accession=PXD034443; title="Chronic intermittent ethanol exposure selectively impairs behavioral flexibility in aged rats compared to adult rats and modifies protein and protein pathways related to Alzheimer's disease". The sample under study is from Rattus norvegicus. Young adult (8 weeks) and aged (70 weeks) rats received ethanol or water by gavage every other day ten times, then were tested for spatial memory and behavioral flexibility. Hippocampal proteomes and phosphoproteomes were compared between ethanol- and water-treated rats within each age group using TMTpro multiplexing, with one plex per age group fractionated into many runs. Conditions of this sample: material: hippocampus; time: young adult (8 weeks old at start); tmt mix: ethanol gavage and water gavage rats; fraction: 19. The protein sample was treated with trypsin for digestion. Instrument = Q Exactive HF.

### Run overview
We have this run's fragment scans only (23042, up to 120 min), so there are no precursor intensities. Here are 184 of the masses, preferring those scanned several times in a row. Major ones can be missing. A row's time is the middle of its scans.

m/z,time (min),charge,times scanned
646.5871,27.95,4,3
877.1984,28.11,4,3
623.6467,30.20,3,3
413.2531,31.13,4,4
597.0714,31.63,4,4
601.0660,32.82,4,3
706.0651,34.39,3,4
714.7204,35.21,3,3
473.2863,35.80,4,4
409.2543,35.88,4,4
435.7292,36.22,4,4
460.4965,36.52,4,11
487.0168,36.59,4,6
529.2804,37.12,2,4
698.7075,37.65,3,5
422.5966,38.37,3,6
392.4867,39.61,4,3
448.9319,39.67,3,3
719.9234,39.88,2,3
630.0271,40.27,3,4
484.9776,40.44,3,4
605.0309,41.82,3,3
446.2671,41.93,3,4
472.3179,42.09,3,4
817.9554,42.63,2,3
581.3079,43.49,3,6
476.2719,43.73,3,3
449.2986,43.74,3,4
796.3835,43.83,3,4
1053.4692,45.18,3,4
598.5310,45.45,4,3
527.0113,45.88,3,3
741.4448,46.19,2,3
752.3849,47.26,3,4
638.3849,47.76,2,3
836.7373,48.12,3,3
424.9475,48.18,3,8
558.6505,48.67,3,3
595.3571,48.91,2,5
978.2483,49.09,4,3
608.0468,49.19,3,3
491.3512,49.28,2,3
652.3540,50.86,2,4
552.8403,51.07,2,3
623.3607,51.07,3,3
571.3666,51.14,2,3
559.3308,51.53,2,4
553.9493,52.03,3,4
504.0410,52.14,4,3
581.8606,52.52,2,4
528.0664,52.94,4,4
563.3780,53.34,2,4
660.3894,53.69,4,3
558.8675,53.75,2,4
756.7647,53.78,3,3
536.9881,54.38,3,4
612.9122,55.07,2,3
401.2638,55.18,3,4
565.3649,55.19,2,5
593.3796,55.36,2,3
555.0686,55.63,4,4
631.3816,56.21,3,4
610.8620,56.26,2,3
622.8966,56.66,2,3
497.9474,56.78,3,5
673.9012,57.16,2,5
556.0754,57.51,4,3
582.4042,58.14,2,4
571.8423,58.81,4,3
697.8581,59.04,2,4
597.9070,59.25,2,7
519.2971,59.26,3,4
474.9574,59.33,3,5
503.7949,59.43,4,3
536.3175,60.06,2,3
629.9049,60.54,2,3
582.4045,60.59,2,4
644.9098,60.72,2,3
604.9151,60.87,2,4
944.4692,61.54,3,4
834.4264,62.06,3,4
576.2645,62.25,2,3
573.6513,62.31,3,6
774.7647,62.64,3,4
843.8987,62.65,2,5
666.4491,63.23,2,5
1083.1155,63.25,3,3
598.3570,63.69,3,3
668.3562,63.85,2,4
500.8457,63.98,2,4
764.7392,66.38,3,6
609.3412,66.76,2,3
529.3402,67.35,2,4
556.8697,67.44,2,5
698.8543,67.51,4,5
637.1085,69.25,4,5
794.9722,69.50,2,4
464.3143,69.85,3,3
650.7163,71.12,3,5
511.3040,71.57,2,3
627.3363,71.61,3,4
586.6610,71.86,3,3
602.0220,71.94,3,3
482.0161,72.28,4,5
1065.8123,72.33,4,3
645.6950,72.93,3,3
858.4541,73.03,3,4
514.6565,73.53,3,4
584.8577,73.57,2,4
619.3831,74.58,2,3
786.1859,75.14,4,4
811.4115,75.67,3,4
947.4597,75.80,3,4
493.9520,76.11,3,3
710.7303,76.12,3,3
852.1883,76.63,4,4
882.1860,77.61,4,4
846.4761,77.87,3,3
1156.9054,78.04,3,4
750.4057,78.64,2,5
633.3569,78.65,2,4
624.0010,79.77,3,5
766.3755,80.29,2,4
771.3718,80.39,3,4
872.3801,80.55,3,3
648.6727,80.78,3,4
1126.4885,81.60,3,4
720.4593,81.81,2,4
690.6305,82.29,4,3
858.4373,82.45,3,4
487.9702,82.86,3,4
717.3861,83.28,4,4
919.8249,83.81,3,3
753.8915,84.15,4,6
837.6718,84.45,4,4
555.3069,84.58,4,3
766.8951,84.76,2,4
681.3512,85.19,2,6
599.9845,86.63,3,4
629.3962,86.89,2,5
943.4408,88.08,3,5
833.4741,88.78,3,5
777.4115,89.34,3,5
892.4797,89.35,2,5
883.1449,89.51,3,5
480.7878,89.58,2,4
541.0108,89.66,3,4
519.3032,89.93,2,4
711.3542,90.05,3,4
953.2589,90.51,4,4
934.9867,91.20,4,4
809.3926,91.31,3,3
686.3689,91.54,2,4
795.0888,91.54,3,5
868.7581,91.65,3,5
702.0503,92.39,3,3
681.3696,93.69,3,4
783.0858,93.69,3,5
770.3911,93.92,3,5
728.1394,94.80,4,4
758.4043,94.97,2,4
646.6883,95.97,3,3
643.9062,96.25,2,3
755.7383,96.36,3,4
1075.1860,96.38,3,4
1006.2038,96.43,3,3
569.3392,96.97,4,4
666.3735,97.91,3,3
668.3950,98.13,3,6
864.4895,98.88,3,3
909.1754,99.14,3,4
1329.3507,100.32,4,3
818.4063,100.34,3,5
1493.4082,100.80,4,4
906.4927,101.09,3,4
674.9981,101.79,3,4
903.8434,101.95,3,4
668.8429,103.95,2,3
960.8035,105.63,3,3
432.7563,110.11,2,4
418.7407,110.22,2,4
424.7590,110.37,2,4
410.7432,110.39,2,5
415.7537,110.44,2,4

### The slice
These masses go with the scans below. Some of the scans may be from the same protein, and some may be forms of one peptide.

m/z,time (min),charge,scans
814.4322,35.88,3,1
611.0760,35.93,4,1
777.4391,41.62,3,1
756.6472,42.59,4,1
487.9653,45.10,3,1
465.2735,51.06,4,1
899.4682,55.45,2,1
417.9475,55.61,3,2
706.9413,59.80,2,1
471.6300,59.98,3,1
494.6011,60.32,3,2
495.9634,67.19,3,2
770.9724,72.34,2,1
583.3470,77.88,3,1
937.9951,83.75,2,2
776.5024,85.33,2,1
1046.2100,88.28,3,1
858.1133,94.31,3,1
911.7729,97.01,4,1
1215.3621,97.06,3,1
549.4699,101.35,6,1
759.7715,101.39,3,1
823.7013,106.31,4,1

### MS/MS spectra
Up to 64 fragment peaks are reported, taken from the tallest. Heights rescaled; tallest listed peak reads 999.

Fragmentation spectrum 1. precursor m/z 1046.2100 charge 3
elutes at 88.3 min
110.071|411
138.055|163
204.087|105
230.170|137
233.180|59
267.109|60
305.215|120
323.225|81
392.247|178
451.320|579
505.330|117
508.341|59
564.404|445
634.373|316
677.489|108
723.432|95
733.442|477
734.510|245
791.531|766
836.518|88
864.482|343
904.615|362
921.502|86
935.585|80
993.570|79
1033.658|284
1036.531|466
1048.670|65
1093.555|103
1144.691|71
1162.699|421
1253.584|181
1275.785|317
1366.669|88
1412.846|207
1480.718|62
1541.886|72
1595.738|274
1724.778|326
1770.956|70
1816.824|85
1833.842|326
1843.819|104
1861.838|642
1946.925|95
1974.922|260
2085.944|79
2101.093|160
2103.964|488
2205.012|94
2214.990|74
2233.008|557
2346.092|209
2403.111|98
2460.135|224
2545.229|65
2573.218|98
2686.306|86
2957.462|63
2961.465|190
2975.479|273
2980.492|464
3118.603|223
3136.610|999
Annotation: 451.320 y1 +K[TMTpro]; 564.404 y2 +L; 677.489 y3 +I; 734.510 y4 +G; 791.531 y5 +G; 904.615 y6 +L; 1033.658 y7 +E; 1162.699 y8 +E; 1275.785 y9 +L; 1412.846 y10 +H; 1541.886 y11 +E; 1770.956 y13 +ND; 2101.093 y16 +GC[Carbamidomethyl]L; 392.247 b1 +[TMTpro]-S; 505.330 b2 +I; 634.373 b3 +E; 733.442 b4 +V; 864.482 b5 +M; 921.502 b6 +G; 1036.531 b7 +D; 1093.555 b8 +G; 1253.584 b9 +C[Carbamidomethyl]; 1366.669 b10 +L; 1480.718 b11 +N; 1595.738 b12 +D; 1724.778 b13 +E; 1861.838 b14 +H; 1974.922 b15 +L; 2103.964 b16 +E; 2233.008 b17 +E; 2346.092 b18 +L; 2403.111 b19 +G; 2460.135 b20 +G; 2573.218 b21 +I; 2686.306 b22 +L; 1144.691 y8-H2O; 1843.819 b14-H2O; 2085.944 b16-H2O; 2214.990 b17-H2O; 1833.842 a14; 1946.925 a15; 2205.012 a17; 2545.229 a21; 3136.610 prec; 267.109 internal-EH; 110.071 Imm-H; 305.215 tag ion
First choice: [TMTpro]-SIEVMGDGC[Carbamidomethyl]LNDEHLEELGGILK[TMTpro]
Est. probability: 99%
Alternative assignments: -
From: Ran-binding protein 6 (Ranbp6, D4A634)

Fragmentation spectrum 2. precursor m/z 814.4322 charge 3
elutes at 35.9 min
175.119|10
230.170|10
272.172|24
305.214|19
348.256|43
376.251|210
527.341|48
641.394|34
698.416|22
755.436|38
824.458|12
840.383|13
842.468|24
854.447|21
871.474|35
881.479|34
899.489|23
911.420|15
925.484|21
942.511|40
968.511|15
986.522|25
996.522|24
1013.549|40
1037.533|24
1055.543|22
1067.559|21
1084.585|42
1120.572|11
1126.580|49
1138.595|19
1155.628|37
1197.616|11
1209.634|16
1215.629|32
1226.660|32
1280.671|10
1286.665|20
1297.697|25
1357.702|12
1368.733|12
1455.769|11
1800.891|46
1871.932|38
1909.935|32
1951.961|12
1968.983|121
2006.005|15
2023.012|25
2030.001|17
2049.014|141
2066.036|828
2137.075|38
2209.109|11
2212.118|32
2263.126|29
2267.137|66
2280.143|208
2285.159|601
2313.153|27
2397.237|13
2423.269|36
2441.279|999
Annotation: 175.119 y1 +R; 272.172 y2 +P; 527.341 y4 +VR; 871.474 y8; 942.511 y9 +A; 1013.549 y10 +A; 1084.585 y11 +A; 1155.628 y12 +A; 1226.660 y13 +A; 1297.697 y14 +A; 1368.733 y15 +A; 1455.769 y16 +S; 1800.891 y21; 1871.932 y22 +A; 1968.983 y23 +P; 2066.036 y24 +P; 376.251 b1 +[TMTpro]-A; 641.394 b4 +PPA; 698.416 b5 +G; 755.436 b6 +G; 842.468 b7 +S; 899.489 b8 +G; 986.522 b9 +S; 1215.629 b12 +SAA; 1286.665 b13 +A; 1357.702 b14 +A; 854.447 y8-NH3; 925.484 y9-NH3; 996.522 y10-NH3; 1067.559 y11-NH3; 1138.595 y12-NH3; 1209.634 y13-NH3; 1280.671 y14-NH3; 1951.961 y23-NH3; 2049.014 y24-NH3; 824.458 b7-H2O; 881.479 b8-H2O; 968.511 b9-H2O; 1055.543 b10-H2O; 1126.580 b11-H2O; 1197.616 b12-H2O; 348.256 a1; 2441.279 prec; 305.214 tag ion
First choice: [TMTpro]-APPAGGSGSSAAAAAAAGGTEVRPR
Est. probability: 99%
Alternative assignments: -
From: Adenylate cyclase type 5 (Adcy5, Q04400)

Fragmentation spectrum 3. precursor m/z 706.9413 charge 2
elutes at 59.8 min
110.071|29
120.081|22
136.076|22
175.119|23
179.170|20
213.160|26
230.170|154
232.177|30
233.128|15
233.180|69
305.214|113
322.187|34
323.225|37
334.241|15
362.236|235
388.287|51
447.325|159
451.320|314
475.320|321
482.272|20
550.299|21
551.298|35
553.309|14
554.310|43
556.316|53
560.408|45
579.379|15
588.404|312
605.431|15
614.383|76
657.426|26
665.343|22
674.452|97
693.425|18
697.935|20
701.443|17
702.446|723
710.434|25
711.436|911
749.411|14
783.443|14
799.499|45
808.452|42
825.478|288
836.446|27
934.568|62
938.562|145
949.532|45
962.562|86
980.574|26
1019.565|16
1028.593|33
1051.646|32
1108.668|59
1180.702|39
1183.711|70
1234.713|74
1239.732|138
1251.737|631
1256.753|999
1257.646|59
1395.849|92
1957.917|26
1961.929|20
Annotation: 451.320 y1 +K[TMTpro]; 614.383 y2 +Y; 711.436 y3 +P; 825.478 y4 +N; 938.562 y5 +L; 1051.646 y6 +I; 362.236 b1 +[TMTpro]-G; 475.320 b2 +I; 588.404 b3 +L; 702.446 b4 +N; 799.499 b5 +P; 962.562 b6 +Y; 693.425 y3-H2O; 808.452 y4-NH3; 334.241 a1; 447.325 a2; 560.408 a3; 674.452 a4; 934.568 a6; 697.935 prec-H2O 2+; 136.076 Imm-Y; 305.214 tag ion
First choice: [TMTpro]-GILNPYK[TMTpro]
Est. probability: 99%
Alternative assignments: -
From: D-2-hydroxyglutarate dehydrogenase, mitochondrial (D2hgdh, P84850)

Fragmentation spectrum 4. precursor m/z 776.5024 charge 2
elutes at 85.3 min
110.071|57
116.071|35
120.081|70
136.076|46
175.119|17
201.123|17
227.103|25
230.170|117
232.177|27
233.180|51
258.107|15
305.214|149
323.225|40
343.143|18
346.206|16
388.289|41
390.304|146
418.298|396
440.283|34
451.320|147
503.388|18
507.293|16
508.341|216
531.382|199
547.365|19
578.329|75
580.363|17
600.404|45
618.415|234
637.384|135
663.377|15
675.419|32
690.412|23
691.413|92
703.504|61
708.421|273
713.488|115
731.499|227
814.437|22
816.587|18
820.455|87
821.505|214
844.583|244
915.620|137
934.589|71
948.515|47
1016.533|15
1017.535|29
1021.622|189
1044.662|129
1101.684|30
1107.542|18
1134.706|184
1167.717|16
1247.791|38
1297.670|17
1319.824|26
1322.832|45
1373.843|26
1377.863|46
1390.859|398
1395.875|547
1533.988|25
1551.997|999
Annotation: 451.320 y1 +K[TMTpro]; 508.341 y2 +G; 637.384 y3 +E; 708.421 y4 +A; 821.505 y5 +I; 934.589 y6 +I; 1021.622 y7 +S; 1134.706 y8 +I; 418.298 b1 +[TMTpro]-I; 531.382 b2 +I; 618.415 b3 +S; 731.499 b4 +I; 844.583 b5 +I; 915.620 b6 +A; 1044.662 b7 +E; 1101.684 b8 +G; 690.412 y4-H2O; 600.404 b3-H2O; 713.488 b4-H2O; 390.304 a1; 503.388 a2; 703.504 a4; 816.587 a5; 1551.997 prec; 201.123 internal-IS; 258.107 internal-AEG; 305.214 tag ion
First choice: [TMTpro]-IISIIAEGK[TMTpro]
Est. probability: 99%
Alternative assignments: -
From: Ran-binding protein 6 (Ranbp6, D4A634)
Probable second peptide in the scan: [TMTpro]-MAALEQC[Carbamidomethyl]LSEP (2+), giving 116.071 y1; 507.293 b2; 578.329 b3; 691.413 b4; 820.455 b5; 948.515 b6

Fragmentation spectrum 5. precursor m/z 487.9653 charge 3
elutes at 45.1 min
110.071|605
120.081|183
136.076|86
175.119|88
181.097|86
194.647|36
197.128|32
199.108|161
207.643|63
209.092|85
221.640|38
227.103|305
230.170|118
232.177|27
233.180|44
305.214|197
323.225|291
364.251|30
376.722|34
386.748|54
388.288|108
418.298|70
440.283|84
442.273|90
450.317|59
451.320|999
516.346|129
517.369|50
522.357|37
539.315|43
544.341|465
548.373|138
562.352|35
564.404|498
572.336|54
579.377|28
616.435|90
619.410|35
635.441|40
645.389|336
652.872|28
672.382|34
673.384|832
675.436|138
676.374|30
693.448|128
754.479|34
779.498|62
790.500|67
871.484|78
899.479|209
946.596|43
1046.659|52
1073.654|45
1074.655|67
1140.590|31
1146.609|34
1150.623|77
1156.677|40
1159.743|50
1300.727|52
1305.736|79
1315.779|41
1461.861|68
Annotation: none made
First choice: no reliable match

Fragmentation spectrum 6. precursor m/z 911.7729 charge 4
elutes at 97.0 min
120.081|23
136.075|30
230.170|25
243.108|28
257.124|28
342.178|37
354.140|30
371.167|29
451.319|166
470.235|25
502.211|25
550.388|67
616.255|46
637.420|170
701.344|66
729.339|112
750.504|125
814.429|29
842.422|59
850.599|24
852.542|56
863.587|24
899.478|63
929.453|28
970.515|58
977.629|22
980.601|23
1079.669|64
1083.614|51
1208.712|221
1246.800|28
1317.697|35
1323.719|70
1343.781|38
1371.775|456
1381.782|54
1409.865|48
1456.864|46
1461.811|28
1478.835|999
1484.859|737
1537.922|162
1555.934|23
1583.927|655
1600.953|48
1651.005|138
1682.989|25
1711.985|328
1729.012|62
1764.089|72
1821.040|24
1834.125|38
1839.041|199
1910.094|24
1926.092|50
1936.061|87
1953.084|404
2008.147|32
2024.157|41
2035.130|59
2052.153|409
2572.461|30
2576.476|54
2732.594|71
Annotation: 451.319 y1 +K[TMTpro]; 550.388 y2 +V; 637.420 y3 +S; 750.504 y4 +L; 863.587 y5 +L; 977.629 y6 +N; 1381.782 y9 +PFC[Carbamidomethyl]; 1478.835 y10 +P; 852.542 b2 +[TMTpro]-K[TMTpro]D; 980.601 b3 +Q; 1079.669 b4 +V; 1208.712 b5 +E; 1371.775 b6 +Y; 1484.859 b7 +L; 1583.927 b8 +V; 1711.985 b9 +Q; 1083.614 b13 2+; 1461.811 y10-NH3; 1936.061 b11-H2O; 2035.130 b12-H2O; 1343.781 a6; 1456.864 a7; 1555.934 a8; 243.108 internal-QN; 257.124 internal-QQ; 342.178 internal-QNV; 371.167 internal-QQN; 470.235 internal-VQQN; 502.211 internal-PPFC[Carbamidomethyl]; 616.255 internal-PPFC[Carbamidomethyl]N; 729.339 internal-PPFC[Carbamidomethyl]NL; 120.081 Imm-F; 136.075 Imm-Y
First choice: [TMTpro]-K[TMTpro]DQVEYLVQQNVIPPFC[Carbamidomethyl]NLLSVK[TMTpro]
Est. probability: 99%
Alternative assignments: -
From: Importin subunit alpha (Kpna3, Q56R18)
Probable second peptide in the scan: [TMTpro]-LK[TMTpro]PEGLYQLLAGFEDK[TMTpro] (3+), giving 850.599 b2; 899.478 y5; 970.515 y6; 1246.800 b6; 1409.865 b7; 1537.922 b8; 1651.005 b9; 1764.089 b10

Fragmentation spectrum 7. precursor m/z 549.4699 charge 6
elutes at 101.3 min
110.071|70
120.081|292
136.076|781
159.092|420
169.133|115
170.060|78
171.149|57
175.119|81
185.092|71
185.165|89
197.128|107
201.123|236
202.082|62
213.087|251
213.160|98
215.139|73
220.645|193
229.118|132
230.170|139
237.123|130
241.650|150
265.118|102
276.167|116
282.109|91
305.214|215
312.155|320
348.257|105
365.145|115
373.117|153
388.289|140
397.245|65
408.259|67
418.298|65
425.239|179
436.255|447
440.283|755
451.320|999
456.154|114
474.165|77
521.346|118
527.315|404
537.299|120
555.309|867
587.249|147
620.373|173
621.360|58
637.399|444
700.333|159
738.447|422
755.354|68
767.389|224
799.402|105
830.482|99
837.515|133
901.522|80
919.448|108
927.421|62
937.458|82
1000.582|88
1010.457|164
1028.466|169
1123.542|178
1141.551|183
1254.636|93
Annotation: 451.320 y1 +K[TMTpro]; 637.399 y2 +W; 738.447 y3 +T; 837.515 y4 +V; 1000.582 y5 +Y; 555.309 b2 +[TMTpro]-YS; 767.389 b4 +PD; 927.421 b5 +C[Carbamidomethyl]; 1028.466 b6 +T; 1141.551 b7 +I; 1254.636 b8 +I; 620.373 y2-NH3; 537.299 b2-H2O; 1010.457 b6-H2O; 1123.542 b7-H2O; 440.283 a1; 527.315 a2; 169.133 internal-PV-CO; 185.092 internal-SP; 185.165 internal-IV-CO; 197.128 internal-PV; 201.123 internal-VT; 202.082 internal-SN; 213.087 internal-PD; 213.160 internal-IV; 215.139 internal-TI; 229.118 internal-DI; 237.123 internal-TY-CO; 265.118 internal-TY; 312.155 internal-PVD; 373.117 internal-PDC[Carbamidomethyl]; 425.239 internal-PVDI; 474.165 internal-PDC[Carbamidomethyl]T; 587.249 internal-PDC[Carbamidomethyl]TI; 700.333 internal-PDC[Carbamidomethyl]TII; 136.076 Imm-Y; 159.092 Imm-W; 305.214 tag ion
First choice: [TMTpro]-YSPDC[Carbamidomethyl]TIIVVSNPVDILTYVTWK[TMTpro]
Est. probability: 99%
Alternative assignments: -
From: L-lactate dehydrogenase B chain (Ldhb, P42123)

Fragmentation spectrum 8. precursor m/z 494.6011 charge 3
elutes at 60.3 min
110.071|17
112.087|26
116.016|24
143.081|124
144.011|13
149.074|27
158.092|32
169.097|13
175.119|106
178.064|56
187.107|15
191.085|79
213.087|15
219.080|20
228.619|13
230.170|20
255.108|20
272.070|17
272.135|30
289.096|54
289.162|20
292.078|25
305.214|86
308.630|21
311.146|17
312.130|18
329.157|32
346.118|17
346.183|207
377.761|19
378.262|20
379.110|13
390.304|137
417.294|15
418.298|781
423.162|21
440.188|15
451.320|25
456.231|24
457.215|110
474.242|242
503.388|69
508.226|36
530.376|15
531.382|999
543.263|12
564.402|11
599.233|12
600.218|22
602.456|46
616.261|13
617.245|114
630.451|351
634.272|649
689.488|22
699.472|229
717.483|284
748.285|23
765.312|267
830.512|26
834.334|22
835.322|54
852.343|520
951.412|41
Annotation: 175.119 y1 +R; 289.162 y2 +N; 346.183 y3 +G; 474.242 y4 +Q; 634.272 y5 +C[Carbamidomethyl]; 765.312 y6 +M; 852.343 y7 +S; 951.412 y8 +V; 418.298 b1 +[TMTpro]-L; 531.382 b2 +L; 630.451 b3 +V; 717.483 b4 +S; 158.092 y1-NH3; 272.135 y2-NH3; 329.157 y3-NH3; 456.231 y4-H2O; 457.215 y4-NH3; 617.245 y5-NH3; 748.285 y6-NH3; 834.334 y7-H2O; 835.322 y7-NH3; 699.472 b4-H2O; 830.512 b5-H2O; 390.304 a1; 503.388 a2; 602.456 a3; 689.488 a4; 169.097 internal-VS-H2O; 187.107 internal-VS; 191.085 internal-SM-CO; 219.080 internal-SM; 289.096 internal-C[Carbamidomethyl]Q; 292.078 internal-MC[Carbamidomethyl]; 346.118 internal-C[Carbamidomethyl]QG; 379.110 internal-SMC[Carbamidomethyl]; 112.087 Imm-R-NH3; 305.214 tag ion
First choice: [TMTpro]-LLVSMC[Carbamidomethyl]QGNR
Est. probability: 99%
Alternative assignments: -
From: Annexin (Anxa7, F7F6D1)

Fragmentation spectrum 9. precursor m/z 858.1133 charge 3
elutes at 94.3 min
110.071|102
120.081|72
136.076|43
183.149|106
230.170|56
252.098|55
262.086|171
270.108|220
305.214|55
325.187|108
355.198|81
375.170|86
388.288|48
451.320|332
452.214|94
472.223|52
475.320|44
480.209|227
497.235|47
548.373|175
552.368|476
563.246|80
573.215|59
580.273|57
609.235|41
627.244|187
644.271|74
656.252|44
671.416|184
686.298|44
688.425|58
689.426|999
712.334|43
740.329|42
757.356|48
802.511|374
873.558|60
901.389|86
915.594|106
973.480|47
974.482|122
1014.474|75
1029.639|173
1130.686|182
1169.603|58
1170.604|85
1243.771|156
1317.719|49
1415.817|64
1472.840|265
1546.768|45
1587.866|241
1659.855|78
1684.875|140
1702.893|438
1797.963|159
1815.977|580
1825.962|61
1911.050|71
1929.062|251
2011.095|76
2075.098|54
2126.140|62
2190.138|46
Annotation: 451.320 y1 +K[TMTpro]; 552.368 y2 +T; 689.426 y3 +H; 802.511 y4 +I; 915.594 y5 +L; 1029.639 y6 +N; 1130.686 y7 +T; 1243.771 y8 +L; 1415.817 y10 +GD; 1472.840 y11 +G; 1587.866 y12 +D; 1702.893 y13 +D; 1815.977 y14 +L; 1929.062 y15 +I; 2190.138 y17 +NM[Oxidation]; 270.108 b3 +DGP; 497.235 b5 +LN; 644.271 b6 +M[Oxidation]; 757.356 b7 +I; 671.416 y3-H2O; 1684.875 y13-H2O; 1797.963 y14-H2O; 1911.050 y15-H2O; 2126.140 y17-CH4SO; 252.098 b3-H2O; 480.209 b5-NH3; 580.273 b6-CH4SO; 627.244 b6-NH3; 740.329 b7-NH3; 262.086 internal-NM[Oxidation]; 325.187 internal-PLN; 375.170 internal-LNM[Oxidation]; 472.223 internal-PLNM[Oxidation]; 110.071 Imm-H; 305.214 tag ion
First choice: DGPLNM[Oxidation]ILDDGGDLTNLIHTK[TMTpro]
Est. probability: 99%
Alternative assignments: -
From: Adenosylhomocysteinase (Ahcy, P10760)

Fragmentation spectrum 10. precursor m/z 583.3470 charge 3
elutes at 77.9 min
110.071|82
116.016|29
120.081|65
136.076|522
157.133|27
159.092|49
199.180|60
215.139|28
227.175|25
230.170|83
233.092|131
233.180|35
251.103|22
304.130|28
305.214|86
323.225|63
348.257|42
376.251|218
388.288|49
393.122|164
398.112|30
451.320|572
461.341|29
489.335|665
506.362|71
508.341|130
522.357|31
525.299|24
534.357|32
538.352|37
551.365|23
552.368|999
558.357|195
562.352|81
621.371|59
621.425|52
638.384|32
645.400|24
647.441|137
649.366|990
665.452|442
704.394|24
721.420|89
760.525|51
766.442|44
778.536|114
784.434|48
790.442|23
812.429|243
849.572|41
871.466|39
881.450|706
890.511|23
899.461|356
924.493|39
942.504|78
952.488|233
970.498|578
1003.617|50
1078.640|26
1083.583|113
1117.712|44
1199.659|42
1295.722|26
Annotation: 451.320 y1 +K[TMTpro]; 552.368 y2 +T; 665.452 y3 +L; 778.536 y4 +L; 849.572 y5 +A; 376.251 b1 +[TMTpro]-A; 489.335 b2 +I; 649.366 b3 +C[Carbamidomethyl]; 812.429 b4 +Y; 899.461 b5 +S; 970.498 b6 +A; 1083.583 b7 +L; 534.357 y2-H2O; 647.441 y3-H2O; 760.525 y4-H2O; 881.450 b5-H2O; 952.488 b6-H2O; 348.257 a1; 461.341 a2; 621.371 a3; 784.434 a4; 871.466 a5; 942.504 a6; 199.180 internal-LL-CO; 215.139 internal-LT; 227.175 internal-LL; 233.092 internal-YS-H2O; 251.103 internal-YS; 136.076 Imm-Y; 305.214 tag ion
First choice: [TMTpro]-AIC[Carbamidomethyl]YSALLTK[TMTpro]
Est. probability: 99%
Alternative assignments: -
From: Metabotropic glutamate receptor 3 (Grm3, P31422)

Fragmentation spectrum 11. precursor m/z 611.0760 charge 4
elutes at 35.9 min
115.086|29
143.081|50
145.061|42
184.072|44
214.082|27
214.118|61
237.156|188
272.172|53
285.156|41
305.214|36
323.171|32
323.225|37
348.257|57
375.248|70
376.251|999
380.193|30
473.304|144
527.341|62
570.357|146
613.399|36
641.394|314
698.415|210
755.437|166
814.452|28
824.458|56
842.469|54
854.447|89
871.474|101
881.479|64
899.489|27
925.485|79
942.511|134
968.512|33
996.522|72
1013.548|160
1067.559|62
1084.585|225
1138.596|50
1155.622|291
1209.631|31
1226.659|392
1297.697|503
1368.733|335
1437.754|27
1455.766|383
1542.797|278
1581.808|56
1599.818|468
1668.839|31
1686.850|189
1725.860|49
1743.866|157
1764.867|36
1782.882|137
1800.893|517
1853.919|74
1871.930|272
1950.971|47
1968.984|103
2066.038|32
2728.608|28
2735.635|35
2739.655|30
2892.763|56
The same neutral mass as scan 2, in a different charge state and at about the same time. Recurring here: that scan's y13, y14, y15, y16, y21, y22, y23 and y24.
Annotation: 272.172 y2 +PR; 527.341 y4 +VR; 814.452 y7 +GTE; 871.474 y8 +G; 942.511 y9 +A; 1013.548 y10 +A; 1084.585 y11 +A; 1155.622 y12 +A; 1226.659 y13 +A; 1297.697 y14 +A; 1368.733 y15 +A; 1455.766 y16 +S; 1542.797 y17 +S; 1599.818 y18 +G; 1686.850 y19 +S; 1743.866 y20 +G; 1800.893 y21 +G; 1871.930 y22 +A; 1968.984 y23 +P; 2066.038 y24 +P; 376.251 b1 +[TMTpro]-A; 473.304 b2 +P; 570.357 b3 +P; 641.394 b4 +A; 698.415 b5 +G; 755.437 b6 +G; 842.469 b7 +S; 899.489 b8 +G; 854.447 y8-NH3; 925.485 y9-NH3; 996.522 y10-NH3; 1067.559 y11-NH3; 1138.596 y12-NH3; 1209.631 y13-NH3; 1437.754 y16-H2O; 1581.808 y18-H2O; 1668.839 y19-H2O; 1725.860 y20-H2O; 1782.882 y21-H2O; 1853.919 y22-H2O; 1950.971 y23-H2O; 824.458 b7-H2O; 881.479 b8-H2O; 968.512 b9-H2O; 348.257 a1; 613.399 a4; 115.086 internal-AA-CO; 143.081 internal-AA; 145.061 internal-GS; 214.118 internal-AAA; 285.156 internal-AAAA; 323.171 internal-PPAG; 380.193 internal-PPAGG; 305.214 tag ion
First choice: [TMTpro]-APPAGGSGSSAAAAAAAGGTEVRPR
Est. probability: 99%
Alternative assignments: -
From: Adenylate cyclase type 5 (Adcy5, Q04400)

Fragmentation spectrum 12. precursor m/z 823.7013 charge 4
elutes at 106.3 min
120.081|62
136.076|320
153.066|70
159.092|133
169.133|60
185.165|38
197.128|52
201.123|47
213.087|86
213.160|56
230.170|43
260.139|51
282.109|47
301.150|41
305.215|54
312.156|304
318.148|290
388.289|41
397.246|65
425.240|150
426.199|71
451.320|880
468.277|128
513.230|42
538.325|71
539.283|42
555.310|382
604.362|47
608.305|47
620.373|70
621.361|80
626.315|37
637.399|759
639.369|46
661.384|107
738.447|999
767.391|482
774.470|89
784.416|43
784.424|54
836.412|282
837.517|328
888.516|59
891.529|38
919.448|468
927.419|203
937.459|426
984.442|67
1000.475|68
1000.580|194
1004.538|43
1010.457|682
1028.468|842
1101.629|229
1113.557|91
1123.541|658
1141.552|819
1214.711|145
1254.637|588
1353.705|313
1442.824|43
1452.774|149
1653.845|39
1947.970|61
The same neutral mass as scan 7, in a different charge state, but 5 min later. The peaks in common include scan 7's b6, b7, b8, y1, y2, y3, y4 and y5.
Annotation: 451.320 y1 +K[TMTpro]; 637.399 y2 +W; 738.447 y3 +T; 837.517 y4 +V; 1000.580 y5 +Y; 1101.629 y6 +T; 1214.711 y7 +L; 1442.824 y9 +DI; 468.277 b1 +[TMTpro]-Y; 555.310 b2 +S; 767.391 b4 +PD; 927.419 b5 +C[Carbamidomethyl]; 1028.468 b6 +T; 1141.552 b7 +I; 1254.637 b8 +I; 1353.705 b9 +V; 1452.774 b10 +V; 1653.845 b12 +SN; 620.373 y2-NH3; 1010.457 b6-H2O; 1123.541 b7-H2O; 1947.970 b15-NH3; 1000.475 a6; 1113.557 a7; 169.133 internal-PV-CO; 185.165 internal-IV-CO; 197.128 internal-PV; 201.123 internal-VT; 213.087 internal-PD; 213.160 internal-IV; 301.150 internal-VSN; 312.156 internal-PVD; 425.240 internal-PVDI; 426.199 internal-NPVD; 538.325 internal-PVDIL; 639.369 internal-PVDILT; 136.076 Imm-Y; 159.092 Imm-W; 305.215 tag ion
First choice: [TMTpro]-YSPDC[Carbamidomethyl]TIIVVSNPVDILTYVTWK[TMTpro]
Est. probability: 99%
Alternative assignments: -
From: L-lactate dehydrogenase B chain (Ldhb, P42123)

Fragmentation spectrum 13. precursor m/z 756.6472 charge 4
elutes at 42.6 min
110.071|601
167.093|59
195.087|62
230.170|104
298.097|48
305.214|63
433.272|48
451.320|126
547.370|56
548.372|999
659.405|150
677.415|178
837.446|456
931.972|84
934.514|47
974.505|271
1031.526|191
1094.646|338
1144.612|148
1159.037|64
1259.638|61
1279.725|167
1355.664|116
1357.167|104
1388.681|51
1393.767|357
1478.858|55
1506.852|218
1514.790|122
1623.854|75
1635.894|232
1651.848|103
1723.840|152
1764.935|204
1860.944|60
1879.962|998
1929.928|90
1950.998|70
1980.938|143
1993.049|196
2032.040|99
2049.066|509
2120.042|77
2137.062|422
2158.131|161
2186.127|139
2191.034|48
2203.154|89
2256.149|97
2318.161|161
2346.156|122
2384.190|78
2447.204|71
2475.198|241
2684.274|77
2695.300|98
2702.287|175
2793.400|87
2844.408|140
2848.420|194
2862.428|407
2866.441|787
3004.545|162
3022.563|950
Annotation: 451.320 y1 +K[TMTpro]; 548.372 y2 +P; 677.415 y3 +E; 837.446 y4 +C[Carbamidomethyl]; 974.505 y5 +H; 1031.526 y6 +G; 1144.612 y7 +L; 1259.638 y8 +D; 1388.681 y9 +E; 1929.928 y14; 433.272 b1 +[TMTpro]-Q; 1094.646 b4 +K[TMTpro]NN[Deamidated]; 1279.725 b6 +GQ; 1393.767 b7 +N; 1506.852 b8 +L; 1635.894 b9 +E; 1764.935 b10 +E; 1879.962 b11 +D; 1993.049 b12 +L; 659.405 y3-H2O; 931.972 b11-NH3 2+; 1478.858 a8; 167.093 internal-GH-CO; 195.087 internal-GH; 298.097 internal-HC[Carbamidomethyl]; 110.071 Imm-H; 305.214 tag ion
First choice: [TMTpro]-QK[TMTpro]NN[Deamidated]GQNLEEDLGHC[Carbamidomethyl]EPK[TMTpro]
Est. probability: 90%
Alternative assignments: [TMTpro]-QK[TMTpro]N[Deamidated]NGQNLEEDLGHC[Carbamidomethyl]EPK[TMTpro] 10%
From: GrpE protein homolog 1, mitochondrial (Grpel1, P97576)

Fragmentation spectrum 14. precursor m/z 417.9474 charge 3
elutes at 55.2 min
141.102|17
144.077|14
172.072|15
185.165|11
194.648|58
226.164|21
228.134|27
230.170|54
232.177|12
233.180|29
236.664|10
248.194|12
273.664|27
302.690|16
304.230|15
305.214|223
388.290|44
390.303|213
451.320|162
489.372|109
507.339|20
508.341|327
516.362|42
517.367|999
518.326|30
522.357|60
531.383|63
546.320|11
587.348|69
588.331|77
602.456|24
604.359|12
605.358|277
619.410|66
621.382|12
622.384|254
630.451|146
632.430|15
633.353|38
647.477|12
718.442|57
Annotation: 451.320 y1 +K[TMTpro]; 226.164 y1 2+; 508.341 y2 +G; 517.367 b2 +[TMTpro]-VL; 718.442 y5-NH3; 489.372 a2; 228.134 internal-LGG; 305.214 tag ion
First choice: [TMTpro]-VLGGLGK[TMTpro]
Est. probability: 60%
Alternative assignments: [TMTpro]-VLAAAAK[TMTpro] 10%
From: Condensin complex subunit 2 (Ncaph, A0A8I5ZVL6), if the peptide is right

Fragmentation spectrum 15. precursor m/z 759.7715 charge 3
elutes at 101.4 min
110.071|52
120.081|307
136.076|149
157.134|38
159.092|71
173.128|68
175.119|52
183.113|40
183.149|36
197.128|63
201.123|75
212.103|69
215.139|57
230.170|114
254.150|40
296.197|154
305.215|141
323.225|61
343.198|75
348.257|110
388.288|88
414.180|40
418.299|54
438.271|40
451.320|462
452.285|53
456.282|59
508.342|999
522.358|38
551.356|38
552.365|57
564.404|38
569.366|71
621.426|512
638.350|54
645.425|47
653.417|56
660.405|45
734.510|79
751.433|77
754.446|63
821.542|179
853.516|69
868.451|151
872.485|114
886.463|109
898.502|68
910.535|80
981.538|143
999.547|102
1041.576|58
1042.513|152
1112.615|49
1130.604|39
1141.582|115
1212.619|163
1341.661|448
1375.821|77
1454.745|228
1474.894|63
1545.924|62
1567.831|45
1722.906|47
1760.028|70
Annotation: 451.320 y1 +K[TMTpro]; 508.342 y2 +G; 621.426 y3 +L; 734.510 y4 +I; 821.542 y5 +S; 215.139 b2 +IT; 569.366 b6; 754.446 b8 +GQ; 853.516 b9 +V; 910.535 b10 +G; 1041.576 b11 +M; 1112.615 b12 +A; 197.128 b2-H2O; 296.197 b3-H2O; 452.285 b5-H2O; 551.356 b6-H2O; 173.128 internal-TV-CO; 183.113 internal-TV-H2O; 201.123 internal-TV; 305.215 tag ion
First choice: ITVVGVGQVGMAC[Carbamidomethyl]AISILGK[TMTpro]
Est. probability: 99%
Alternative assignments: -
From: L-lactate dehydrogenase B chain (Ldhb, P42123)

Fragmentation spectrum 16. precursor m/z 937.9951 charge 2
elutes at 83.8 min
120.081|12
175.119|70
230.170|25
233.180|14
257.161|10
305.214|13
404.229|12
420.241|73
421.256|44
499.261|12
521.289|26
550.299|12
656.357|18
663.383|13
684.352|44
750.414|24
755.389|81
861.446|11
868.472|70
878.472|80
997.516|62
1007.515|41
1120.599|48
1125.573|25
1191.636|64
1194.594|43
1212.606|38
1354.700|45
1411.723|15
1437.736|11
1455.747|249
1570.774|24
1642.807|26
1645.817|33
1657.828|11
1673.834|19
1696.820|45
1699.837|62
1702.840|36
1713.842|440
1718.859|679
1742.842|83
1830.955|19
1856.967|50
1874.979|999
Annotation: 175.119 y1 +R; 421.256 y3 +FV; 550.299 y4 +E; 663.383 y5 +L; 750.414 y6 +S; 878.472 y7 +Q; 1007.515 y8 +E; 1120.599 y9 +L; 1191.636 y10 +A; 1354.700 y11 +Y; 1455.747 y12 +T; 420.241 b1 +[TMTpro]-D; 521.289 b2 +T; 684.352 b3 +Y; 755.389 b4 +A; 868.472 b5 +L; 997.516 b6 +E; 1125.573 b7 +Q; 1212.606 b8 +S; 257.161 y2-NH3; 404.229 y3-NH3; 861.446 y7-NH3; 1437.736 y12-H2O; 1194.594 b8-H2O; 656.357 a3; 1874.979 prec; 120.081 Imm-F; 305.214 tag ion
First choice: [TMTpro]-DTYALEQSLEFVR
Est. probability: 99%
Alternative assignments: -
From: Metabotropic glutamate receptor 3 (Grm3, P31422)

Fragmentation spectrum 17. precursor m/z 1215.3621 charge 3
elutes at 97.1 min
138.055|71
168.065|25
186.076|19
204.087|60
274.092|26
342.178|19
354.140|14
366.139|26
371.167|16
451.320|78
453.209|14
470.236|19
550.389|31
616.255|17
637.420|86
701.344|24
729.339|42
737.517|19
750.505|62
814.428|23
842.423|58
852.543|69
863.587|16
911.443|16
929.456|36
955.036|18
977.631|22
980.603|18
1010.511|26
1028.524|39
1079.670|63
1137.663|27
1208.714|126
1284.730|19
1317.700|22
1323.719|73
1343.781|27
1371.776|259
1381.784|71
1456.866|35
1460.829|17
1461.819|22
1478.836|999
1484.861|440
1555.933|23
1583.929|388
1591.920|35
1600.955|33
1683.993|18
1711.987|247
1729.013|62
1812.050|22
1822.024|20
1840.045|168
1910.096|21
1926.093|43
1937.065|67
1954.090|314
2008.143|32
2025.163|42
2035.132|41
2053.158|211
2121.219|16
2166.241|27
Same neutral mass as scan 6, at another charge and at about the same time. The peaks in common include that scan's y1, y2, y3, y4, y5, y6, y9 and y10.
Annotation: 451.320 y1 +K[TMTpro]; 550.389 y2 +V; 637.420 y3 +S; 750.505 y4 +L; 863.587 y5 +L; 977.631 y6 +N; 1137.663 y7 +C[Carbamidomethyl]; 1284.730 y8 +F; 1381.784 y9 +P; 1478.836 y10 +P; 1591.920 y11 +I; 737.517 b1 +[TMTpro]-K[TMTpro]; 852.543 b2 +D; 980.603 b3 +Q; 1079.670 b4 +V; 1208.714 b5 +E; 1371.776 b6 +Y; 1484.861 b7 +L; 1583.929 b8 +V; 1711.987 b9 +Q; 1840.045 b10 +Q; 1954.090 b11 +N; 2053.158 b12 +V; 2166.241 b13 +I; 1460.829 y10-H2O; 1461.819 y10-NH3; 1822.024 b10-H2O; 1937.065 b11-NH3; 2035.132 b12-H2O; 1343.781 a6; 1456.866 a7; 1555.933 a8; 1683.993 a9; 1812.050 a10; 1926.093 a11; 2025.163 a12; 342.178 internal-QNV; 371.167 internal-QQN; 470.236 internal-VQQN; 616.255 internal-PPFC[Carbamidomethyl]N; 729.339 internal-PPFC[Carbamidomethyl]NL
First choice: [TMTpro]-K[TMTpro]DQVEYLVQQNVIPPFC[Carbamidomethyl]NLLSVK[TMTpro]
Est. probability: 99%
Alternative assignments: -
From: Importin subunit alpha (Kpna3, Q56R18)

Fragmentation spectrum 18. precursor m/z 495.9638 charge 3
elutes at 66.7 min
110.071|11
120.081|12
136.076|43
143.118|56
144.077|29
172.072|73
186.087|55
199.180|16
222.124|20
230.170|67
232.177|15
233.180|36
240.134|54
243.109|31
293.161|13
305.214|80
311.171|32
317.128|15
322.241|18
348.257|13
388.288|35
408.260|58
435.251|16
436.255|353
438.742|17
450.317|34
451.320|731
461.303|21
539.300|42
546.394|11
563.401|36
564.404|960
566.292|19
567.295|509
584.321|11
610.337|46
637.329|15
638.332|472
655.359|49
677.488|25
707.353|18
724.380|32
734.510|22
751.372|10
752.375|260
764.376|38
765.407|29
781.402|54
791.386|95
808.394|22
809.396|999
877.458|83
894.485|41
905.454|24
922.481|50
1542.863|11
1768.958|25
Annotation: 451.320 y1 +K[TMTpro]; 564.404 y2 +L; 677.488 y3 +I; 734.510 y4 +G; 436.255 b1 +[TMTpro]-M; 567.295 b2 +M; 638.332 b3 +A; 752.375 b4 +N; 809.396 b5 +G; 922.481 b6 +I; 546.394 y2-H2O; 791.386 b5-H2O; 905.454 b6-NH3; 408.260 a1; 539.300 a2; 610.337 a3; 724.380 a4; 781.402 a5; 894.485 a6; 144.077 internal-NG-CO; 172.072 internal-NG; 186.087 internal-AN; 243.109 internal-ANG; 317.128 internal-MAN; 305.214 tag ion
First choice: [TMTpro]-MMANGILK[TMTpro]
Est. probability: 99%
Alternative assignments: -
From: Adenosylhomocysteinase (Ahcy, P10760)

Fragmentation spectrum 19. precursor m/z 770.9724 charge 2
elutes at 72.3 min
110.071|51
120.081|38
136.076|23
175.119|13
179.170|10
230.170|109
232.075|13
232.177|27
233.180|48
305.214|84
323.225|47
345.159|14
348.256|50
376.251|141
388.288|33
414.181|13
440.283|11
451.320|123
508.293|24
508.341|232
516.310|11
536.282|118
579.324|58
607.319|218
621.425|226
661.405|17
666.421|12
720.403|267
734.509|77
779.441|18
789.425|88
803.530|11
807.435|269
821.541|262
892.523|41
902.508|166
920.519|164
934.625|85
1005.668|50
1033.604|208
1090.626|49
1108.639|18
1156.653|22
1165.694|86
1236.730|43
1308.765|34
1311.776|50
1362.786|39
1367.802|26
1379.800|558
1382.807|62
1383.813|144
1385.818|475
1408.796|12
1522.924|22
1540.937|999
Against scan 15, this peptide measures about 736.36 Da lighter. Shared peaks include scan 15's y1, y2, y3, y4 and y5. Moved by the same mass: that scan's b12 to 376.251 (b1 here).
Annotation: 451.320 y1 +K[TMTpro]; 508.341 y2 +G; 621.425 y3 +L; 734.509 y4 +I; 821.541 y5 +S; 934.625 y6 +I; 1005.668 y7 +A; 1165.694 y8 +C[Carbamidomethyl]; 376.251 b1 +[TMTpro]-A; 536.282 b2 +C[Carbamidomethyl]; 607.319 b3 +A; 720.403 b4 +I; 807.435 b5 +S; 920.519 b6 +I; 1033.604 b7 +L; 1090.626 b8 +G; 803.530 y5-H2O; 789.425 b5-H2O; 902.508 b6-H2O; 348.256 a1; 508.293 a2; 579.324 a3; 779.441 a5; 892.523 a6; 1540.937 prec; 232.075 internal-C[Carbamidomethyl]A; 345.159 internal-C[Carbamidomethyl]AI; 305.214 tag ion
First choice: [TMTpro]-AC[Carbamidomethyl]AISILGK[TMTpro]
Est. probability: 99%
Alternative assignments: -
From: L-lactate dehydrogenase B chain (Ldhb, P42123)

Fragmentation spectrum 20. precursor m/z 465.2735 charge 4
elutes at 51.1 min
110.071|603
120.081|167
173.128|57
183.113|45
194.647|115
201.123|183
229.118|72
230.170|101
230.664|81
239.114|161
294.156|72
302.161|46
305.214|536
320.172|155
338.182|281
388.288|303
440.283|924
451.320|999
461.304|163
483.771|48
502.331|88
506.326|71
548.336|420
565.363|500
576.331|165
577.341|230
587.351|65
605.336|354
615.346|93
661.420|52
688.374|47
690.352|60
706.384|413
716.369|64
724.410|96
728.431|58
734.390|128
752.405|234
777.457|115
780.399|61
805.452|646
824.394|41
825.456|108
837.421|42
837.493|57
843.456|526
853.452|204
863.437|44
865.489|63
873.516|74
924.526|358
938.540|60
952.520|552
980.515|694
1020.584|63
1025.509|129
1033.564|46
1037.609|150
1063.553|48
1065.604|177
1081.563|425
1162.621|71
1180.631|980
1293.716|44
Annotation: 451.320 y1 +K[TMTpro]; 565.363 y2 +N; 805.452 b4; 952.520 b5 +F; 1065.604 b6 +I; 1180.631 b7 +D; 1293.716 b8 +L; 548.336 y2-NH3; 661.420 y3-NH3; 1162.621 b7-H2O; 777.457 a4; 924.526 a5; 1037.609 a6; 110.071 Imm-H; 120.081 Imm-F; 305.214 tag ion
First choice: [TMTpro]-VTHYFIDLNK[TMTpro]
Est. probability: 99%
Alternative assignments: -
From: Phytanoyl-CoA hydroxylase-interacting protein (Phyhip, Q568Z9)

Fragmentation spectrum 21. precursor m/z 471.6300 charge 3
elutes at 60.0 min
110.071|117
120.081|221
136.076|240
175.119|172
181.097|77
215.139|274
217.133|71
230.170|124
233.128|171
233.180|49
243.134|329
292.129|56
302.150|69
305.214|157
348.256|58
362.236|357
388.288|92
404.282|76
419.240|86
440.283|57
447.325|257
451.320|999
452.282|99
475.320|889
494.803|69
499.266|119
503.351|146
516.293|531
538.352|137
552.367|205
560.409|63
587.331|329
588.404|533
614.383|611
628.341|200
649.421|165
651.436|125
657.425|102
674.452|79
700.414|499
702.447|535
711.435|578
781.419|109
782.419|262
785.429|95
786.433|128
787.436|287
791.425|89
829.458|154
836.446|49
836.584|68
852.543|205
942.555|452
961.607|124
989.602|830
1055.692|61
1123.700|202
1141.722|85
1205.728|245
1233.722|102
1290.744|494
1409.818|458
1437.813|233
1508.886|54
Same neutral mass as scan 3, in a different charge state and at about the same time. The peaks in common include scan 3's b1, b2, b3, b4, y1, y2 and y3.
Annotation: 451.320 y1 +K[TMTpro]; 614.383 y2 +Y; 711.435 y3 +P; 362.236 b1 +[TMTpro]-G; 475.320 b2 +I; 588.404 b3 +L; 702.447 b4 +N; 447.325 a2; 560.409 a3; 674.452 a4; 136.076 Imm-Y; 305.214 tag ion
First choice: [TMTpro]-GILNPYK[TMTpro]
Est. probability: 99%
Alternative assignments: -
From: D-2-hydroxyglutarate dehydrogenase, mitochondrial (D2hgdh, P84850)

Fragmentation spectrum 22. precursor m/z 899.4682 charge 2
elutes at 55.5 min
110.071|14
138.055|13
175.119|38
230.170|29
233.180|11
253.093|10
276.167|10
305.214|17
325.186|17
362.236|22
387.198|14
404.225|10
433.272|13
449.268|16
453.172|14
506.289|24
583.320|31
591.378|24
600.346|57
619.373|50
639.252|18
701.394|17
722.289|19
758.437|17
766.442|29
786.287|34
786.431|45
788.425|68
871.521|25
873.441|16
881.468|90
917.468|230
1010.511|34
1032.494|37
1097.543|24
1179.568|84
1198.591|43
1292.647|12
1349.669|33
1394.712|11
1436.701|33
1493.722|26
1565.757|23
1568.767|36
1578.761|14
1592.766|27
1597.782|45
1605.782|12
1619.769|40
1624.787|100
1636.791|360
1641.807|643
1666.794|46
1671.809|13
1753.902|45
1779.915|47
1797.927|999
Annotation: 175.119 y1 +R; 276.167 y2 +T; 404.225 y3 +Q; 600.346 y5 +PV; 701.394 y6 +T; 788.425 y7 +S; 917.468 y8 +E; 1032.494 y9 +D; 1179.568 y10 +F; 1292.647 y11 +I; 1349.669 y12 +G; 1436.701 y13 +S; 362.236 b1 +[TMTpro]-G; 449.268 b2 +S; 506.289 b3 +G; 619.373 b4 +I; 766.442 b5 +F; 881.468 b6 +D; 1010.511 b7 +E; 1097.543 b8 +S; 1198.591 b9 +T; 1394.712 b11 +PV; 387.198 y3-NH3; 583.320 y5-NH3; 591.378 a4; 1797.927 prec; 325.186 internal-PVQ; 305.214 tag ion
First choice: [TMTpro]-GSGIFDESTPVQTR
Est. probability: 99%
Alternative assignments: -
From: Jupiter microtubule associated homolog 2 (Jpt2, Q5BK20)

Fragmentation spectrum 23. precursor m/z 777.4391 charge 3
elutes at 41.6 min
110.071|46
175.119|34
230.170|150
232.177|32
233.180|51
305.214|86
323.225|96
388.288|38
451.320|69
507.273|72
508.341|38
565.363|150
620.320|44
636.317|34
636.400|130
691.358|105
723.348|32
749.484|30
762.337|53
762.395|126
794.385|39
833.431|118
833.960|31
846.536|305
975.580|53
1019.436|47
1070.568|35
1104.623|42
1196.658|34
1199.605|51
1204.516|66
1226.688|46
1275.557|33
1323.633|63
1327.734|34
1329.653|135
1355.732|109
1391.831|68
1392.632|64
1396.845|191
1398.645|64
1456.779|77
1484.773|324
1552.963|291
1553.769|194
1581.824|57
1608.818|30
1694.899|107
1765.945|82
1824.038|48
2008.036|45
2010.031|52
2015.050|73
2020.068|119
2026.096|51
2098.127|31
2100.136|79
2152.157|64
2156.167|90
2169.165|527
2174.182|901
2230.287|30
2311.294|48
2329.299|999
Annotation: 451.320 y1 +K[TMTpro]; 508.341 y2 +G; 565.363 y3 +G; 636.400 y4 +A; 749.484 y5 +L; 846.536 y6 +P; 975.580 y7 +E; 1104.623 y8 +E; 1824.038 y12; 507.273 b2 +[TMTpro]-SD; 636.317 b3 +E; 723.348 b4 +S; 794.385 b5 +A; 1226.688 b6 +K[TMTpro]; 1355.732 b7 +E; 1484.773 b8 +E; 1581.824 b9 +P; 1694.899 b10 +L; 1765.945 b11 +A; 1327.734 a7; 1456.779 a8; 305.214 tag ion
First choice: [TMTpro]-SDESAK[TMTpro]EEPLAGGK[TMTpro]
Est. probability: 99%
Alternative assignments: -
From: Probable gluconokinase (Idnk, Q32PY9)

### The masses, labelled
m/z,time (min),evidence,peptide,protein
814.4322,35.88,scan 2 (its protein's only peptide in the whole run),[TMTpro]-APPAGGSGSSAAAAAAAGGTEVRPR,Adcy5 (rests on one peptide)
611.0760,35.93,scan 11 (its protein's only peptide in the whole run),[TMTpro]-APPAGGSGSSAAAAAAAGGTEVRPR,Adcy5 (rests on one peptide)
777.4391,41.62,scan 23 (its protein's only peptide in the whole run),[TMTpro]-SDESAK[TMTpro]EEPLAGGK[TMTpro],Idnk (rests on one peptide)
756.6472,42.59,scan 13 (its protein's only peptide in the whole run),[TMTpro]-QK[TMTpro]NN[Deamidated]GQNLEEDLGHC[Carbamidomethyl]EPK[TMTpro] (site uncertain),Grpel1 (rests on one peptide)
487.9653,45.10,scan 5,unknown,-
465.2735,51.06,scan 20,[TMTpro]-VTHYFIDLNK[TMTpro],Phyhip
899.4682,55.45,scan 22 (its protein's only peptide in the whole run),[TMTpro]-GSGIFDESTPVQTR,Jpt2 (rests on one peptide)
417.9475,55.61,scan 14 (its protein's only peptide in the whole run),[TMTpro]-VLGGLGK[TMTpro] (uncertain),"Ncaph, if the peptide is right (rests on one peptide)"
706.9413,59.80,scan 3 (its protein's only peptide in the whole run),[TMTpro]-GILNPYK[TMTpro],D2hgdh (rests on one peptide)
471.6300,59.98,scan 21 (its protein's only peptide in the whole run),[TMTpro]-GILNPYK[TMTpro],D2hgdh (rests on one peptide)
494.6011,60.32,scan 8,[TMTpro]-LLVSMC[Carbamidomethyl]QGNR,Anxa7
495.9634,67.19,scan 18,[TMTpro]-MMANGILK[TMTpro],Ahcy
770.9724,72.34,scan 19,[TMTpro]-AC[Carbamidomethyl]AISILGK[TMTpro],Ldhb
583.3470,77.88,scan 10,[TMTpro]-AIC[Carbamidomethyl]YSALLTK[TMTpro],Grm3
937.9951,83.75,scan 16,[TMTpro]-DTYALEQSLEFVR,Grm3
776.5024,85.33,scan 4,[TMTpro]-IISIIAEGK[TMTpro],Ranbp6
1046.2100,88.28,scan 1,[TMTpro]-SIEVMGDGC[Carbamidomethyl]LNDEHLEELGGILK[TMTpro],Ranbp6
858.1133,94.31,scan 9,DGPLNM[Oxidation]ILDDGGDLTNLIHTK[TMTpro],Ahcy
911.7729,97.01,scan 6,[TMTpro]-K[TMTpro]DQVEYLVQQNVIPPFC[Carbamidomethyl]NLLSVK[TMTpro],Kpna3
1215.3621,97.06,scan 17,[TMTpro]-K[TMTpro]DQVEYLVQQNVIPPFC[Carbamidomethyl]NLLSVK[TMTpro],Kpna3
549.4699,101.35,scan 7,[TMTpro]-YSPDC[Carbamidomethyl]TIIVVSNPVDILTYVTWK[TMTpro],Ldhb
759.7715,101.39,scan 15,ITVVGVGQVGMAC[Carbamidomethyl]AISILGK[TMTpro],Ldhb
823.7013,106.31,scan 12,[TMTpro]-YSPDC[Carbamidomethyl]TIIVVSNPVDILTYVTWK[TMTpro],Ldhb

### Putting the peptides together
- Scans 1 and 4: 2 peptides of Ran-binding protein 6 (Ranbp6, D4A634). These scans cover residues 784-806 and 1046-1054 of its 1105 residues.
- Scans 7, 12, 15 and 19: 3 peptides of L-lactate dehydrogenase B chain (Ldhb, P42123). These scans cover residues 24-43 and 128-150 of its 334 residues.
- Scans 9 and 18: 2 peptides of Adenosylhomocysteinase (Ahcy, P10760). These scans cover residues 122-142 and 167-174 of its 432 residues.
- Scans 10 and 16: 2 peptides of Metabotropic glutamate receptor 3 (Grm3, P31422). These scans cover residues 102-114 and 653-662 of its 879 residues.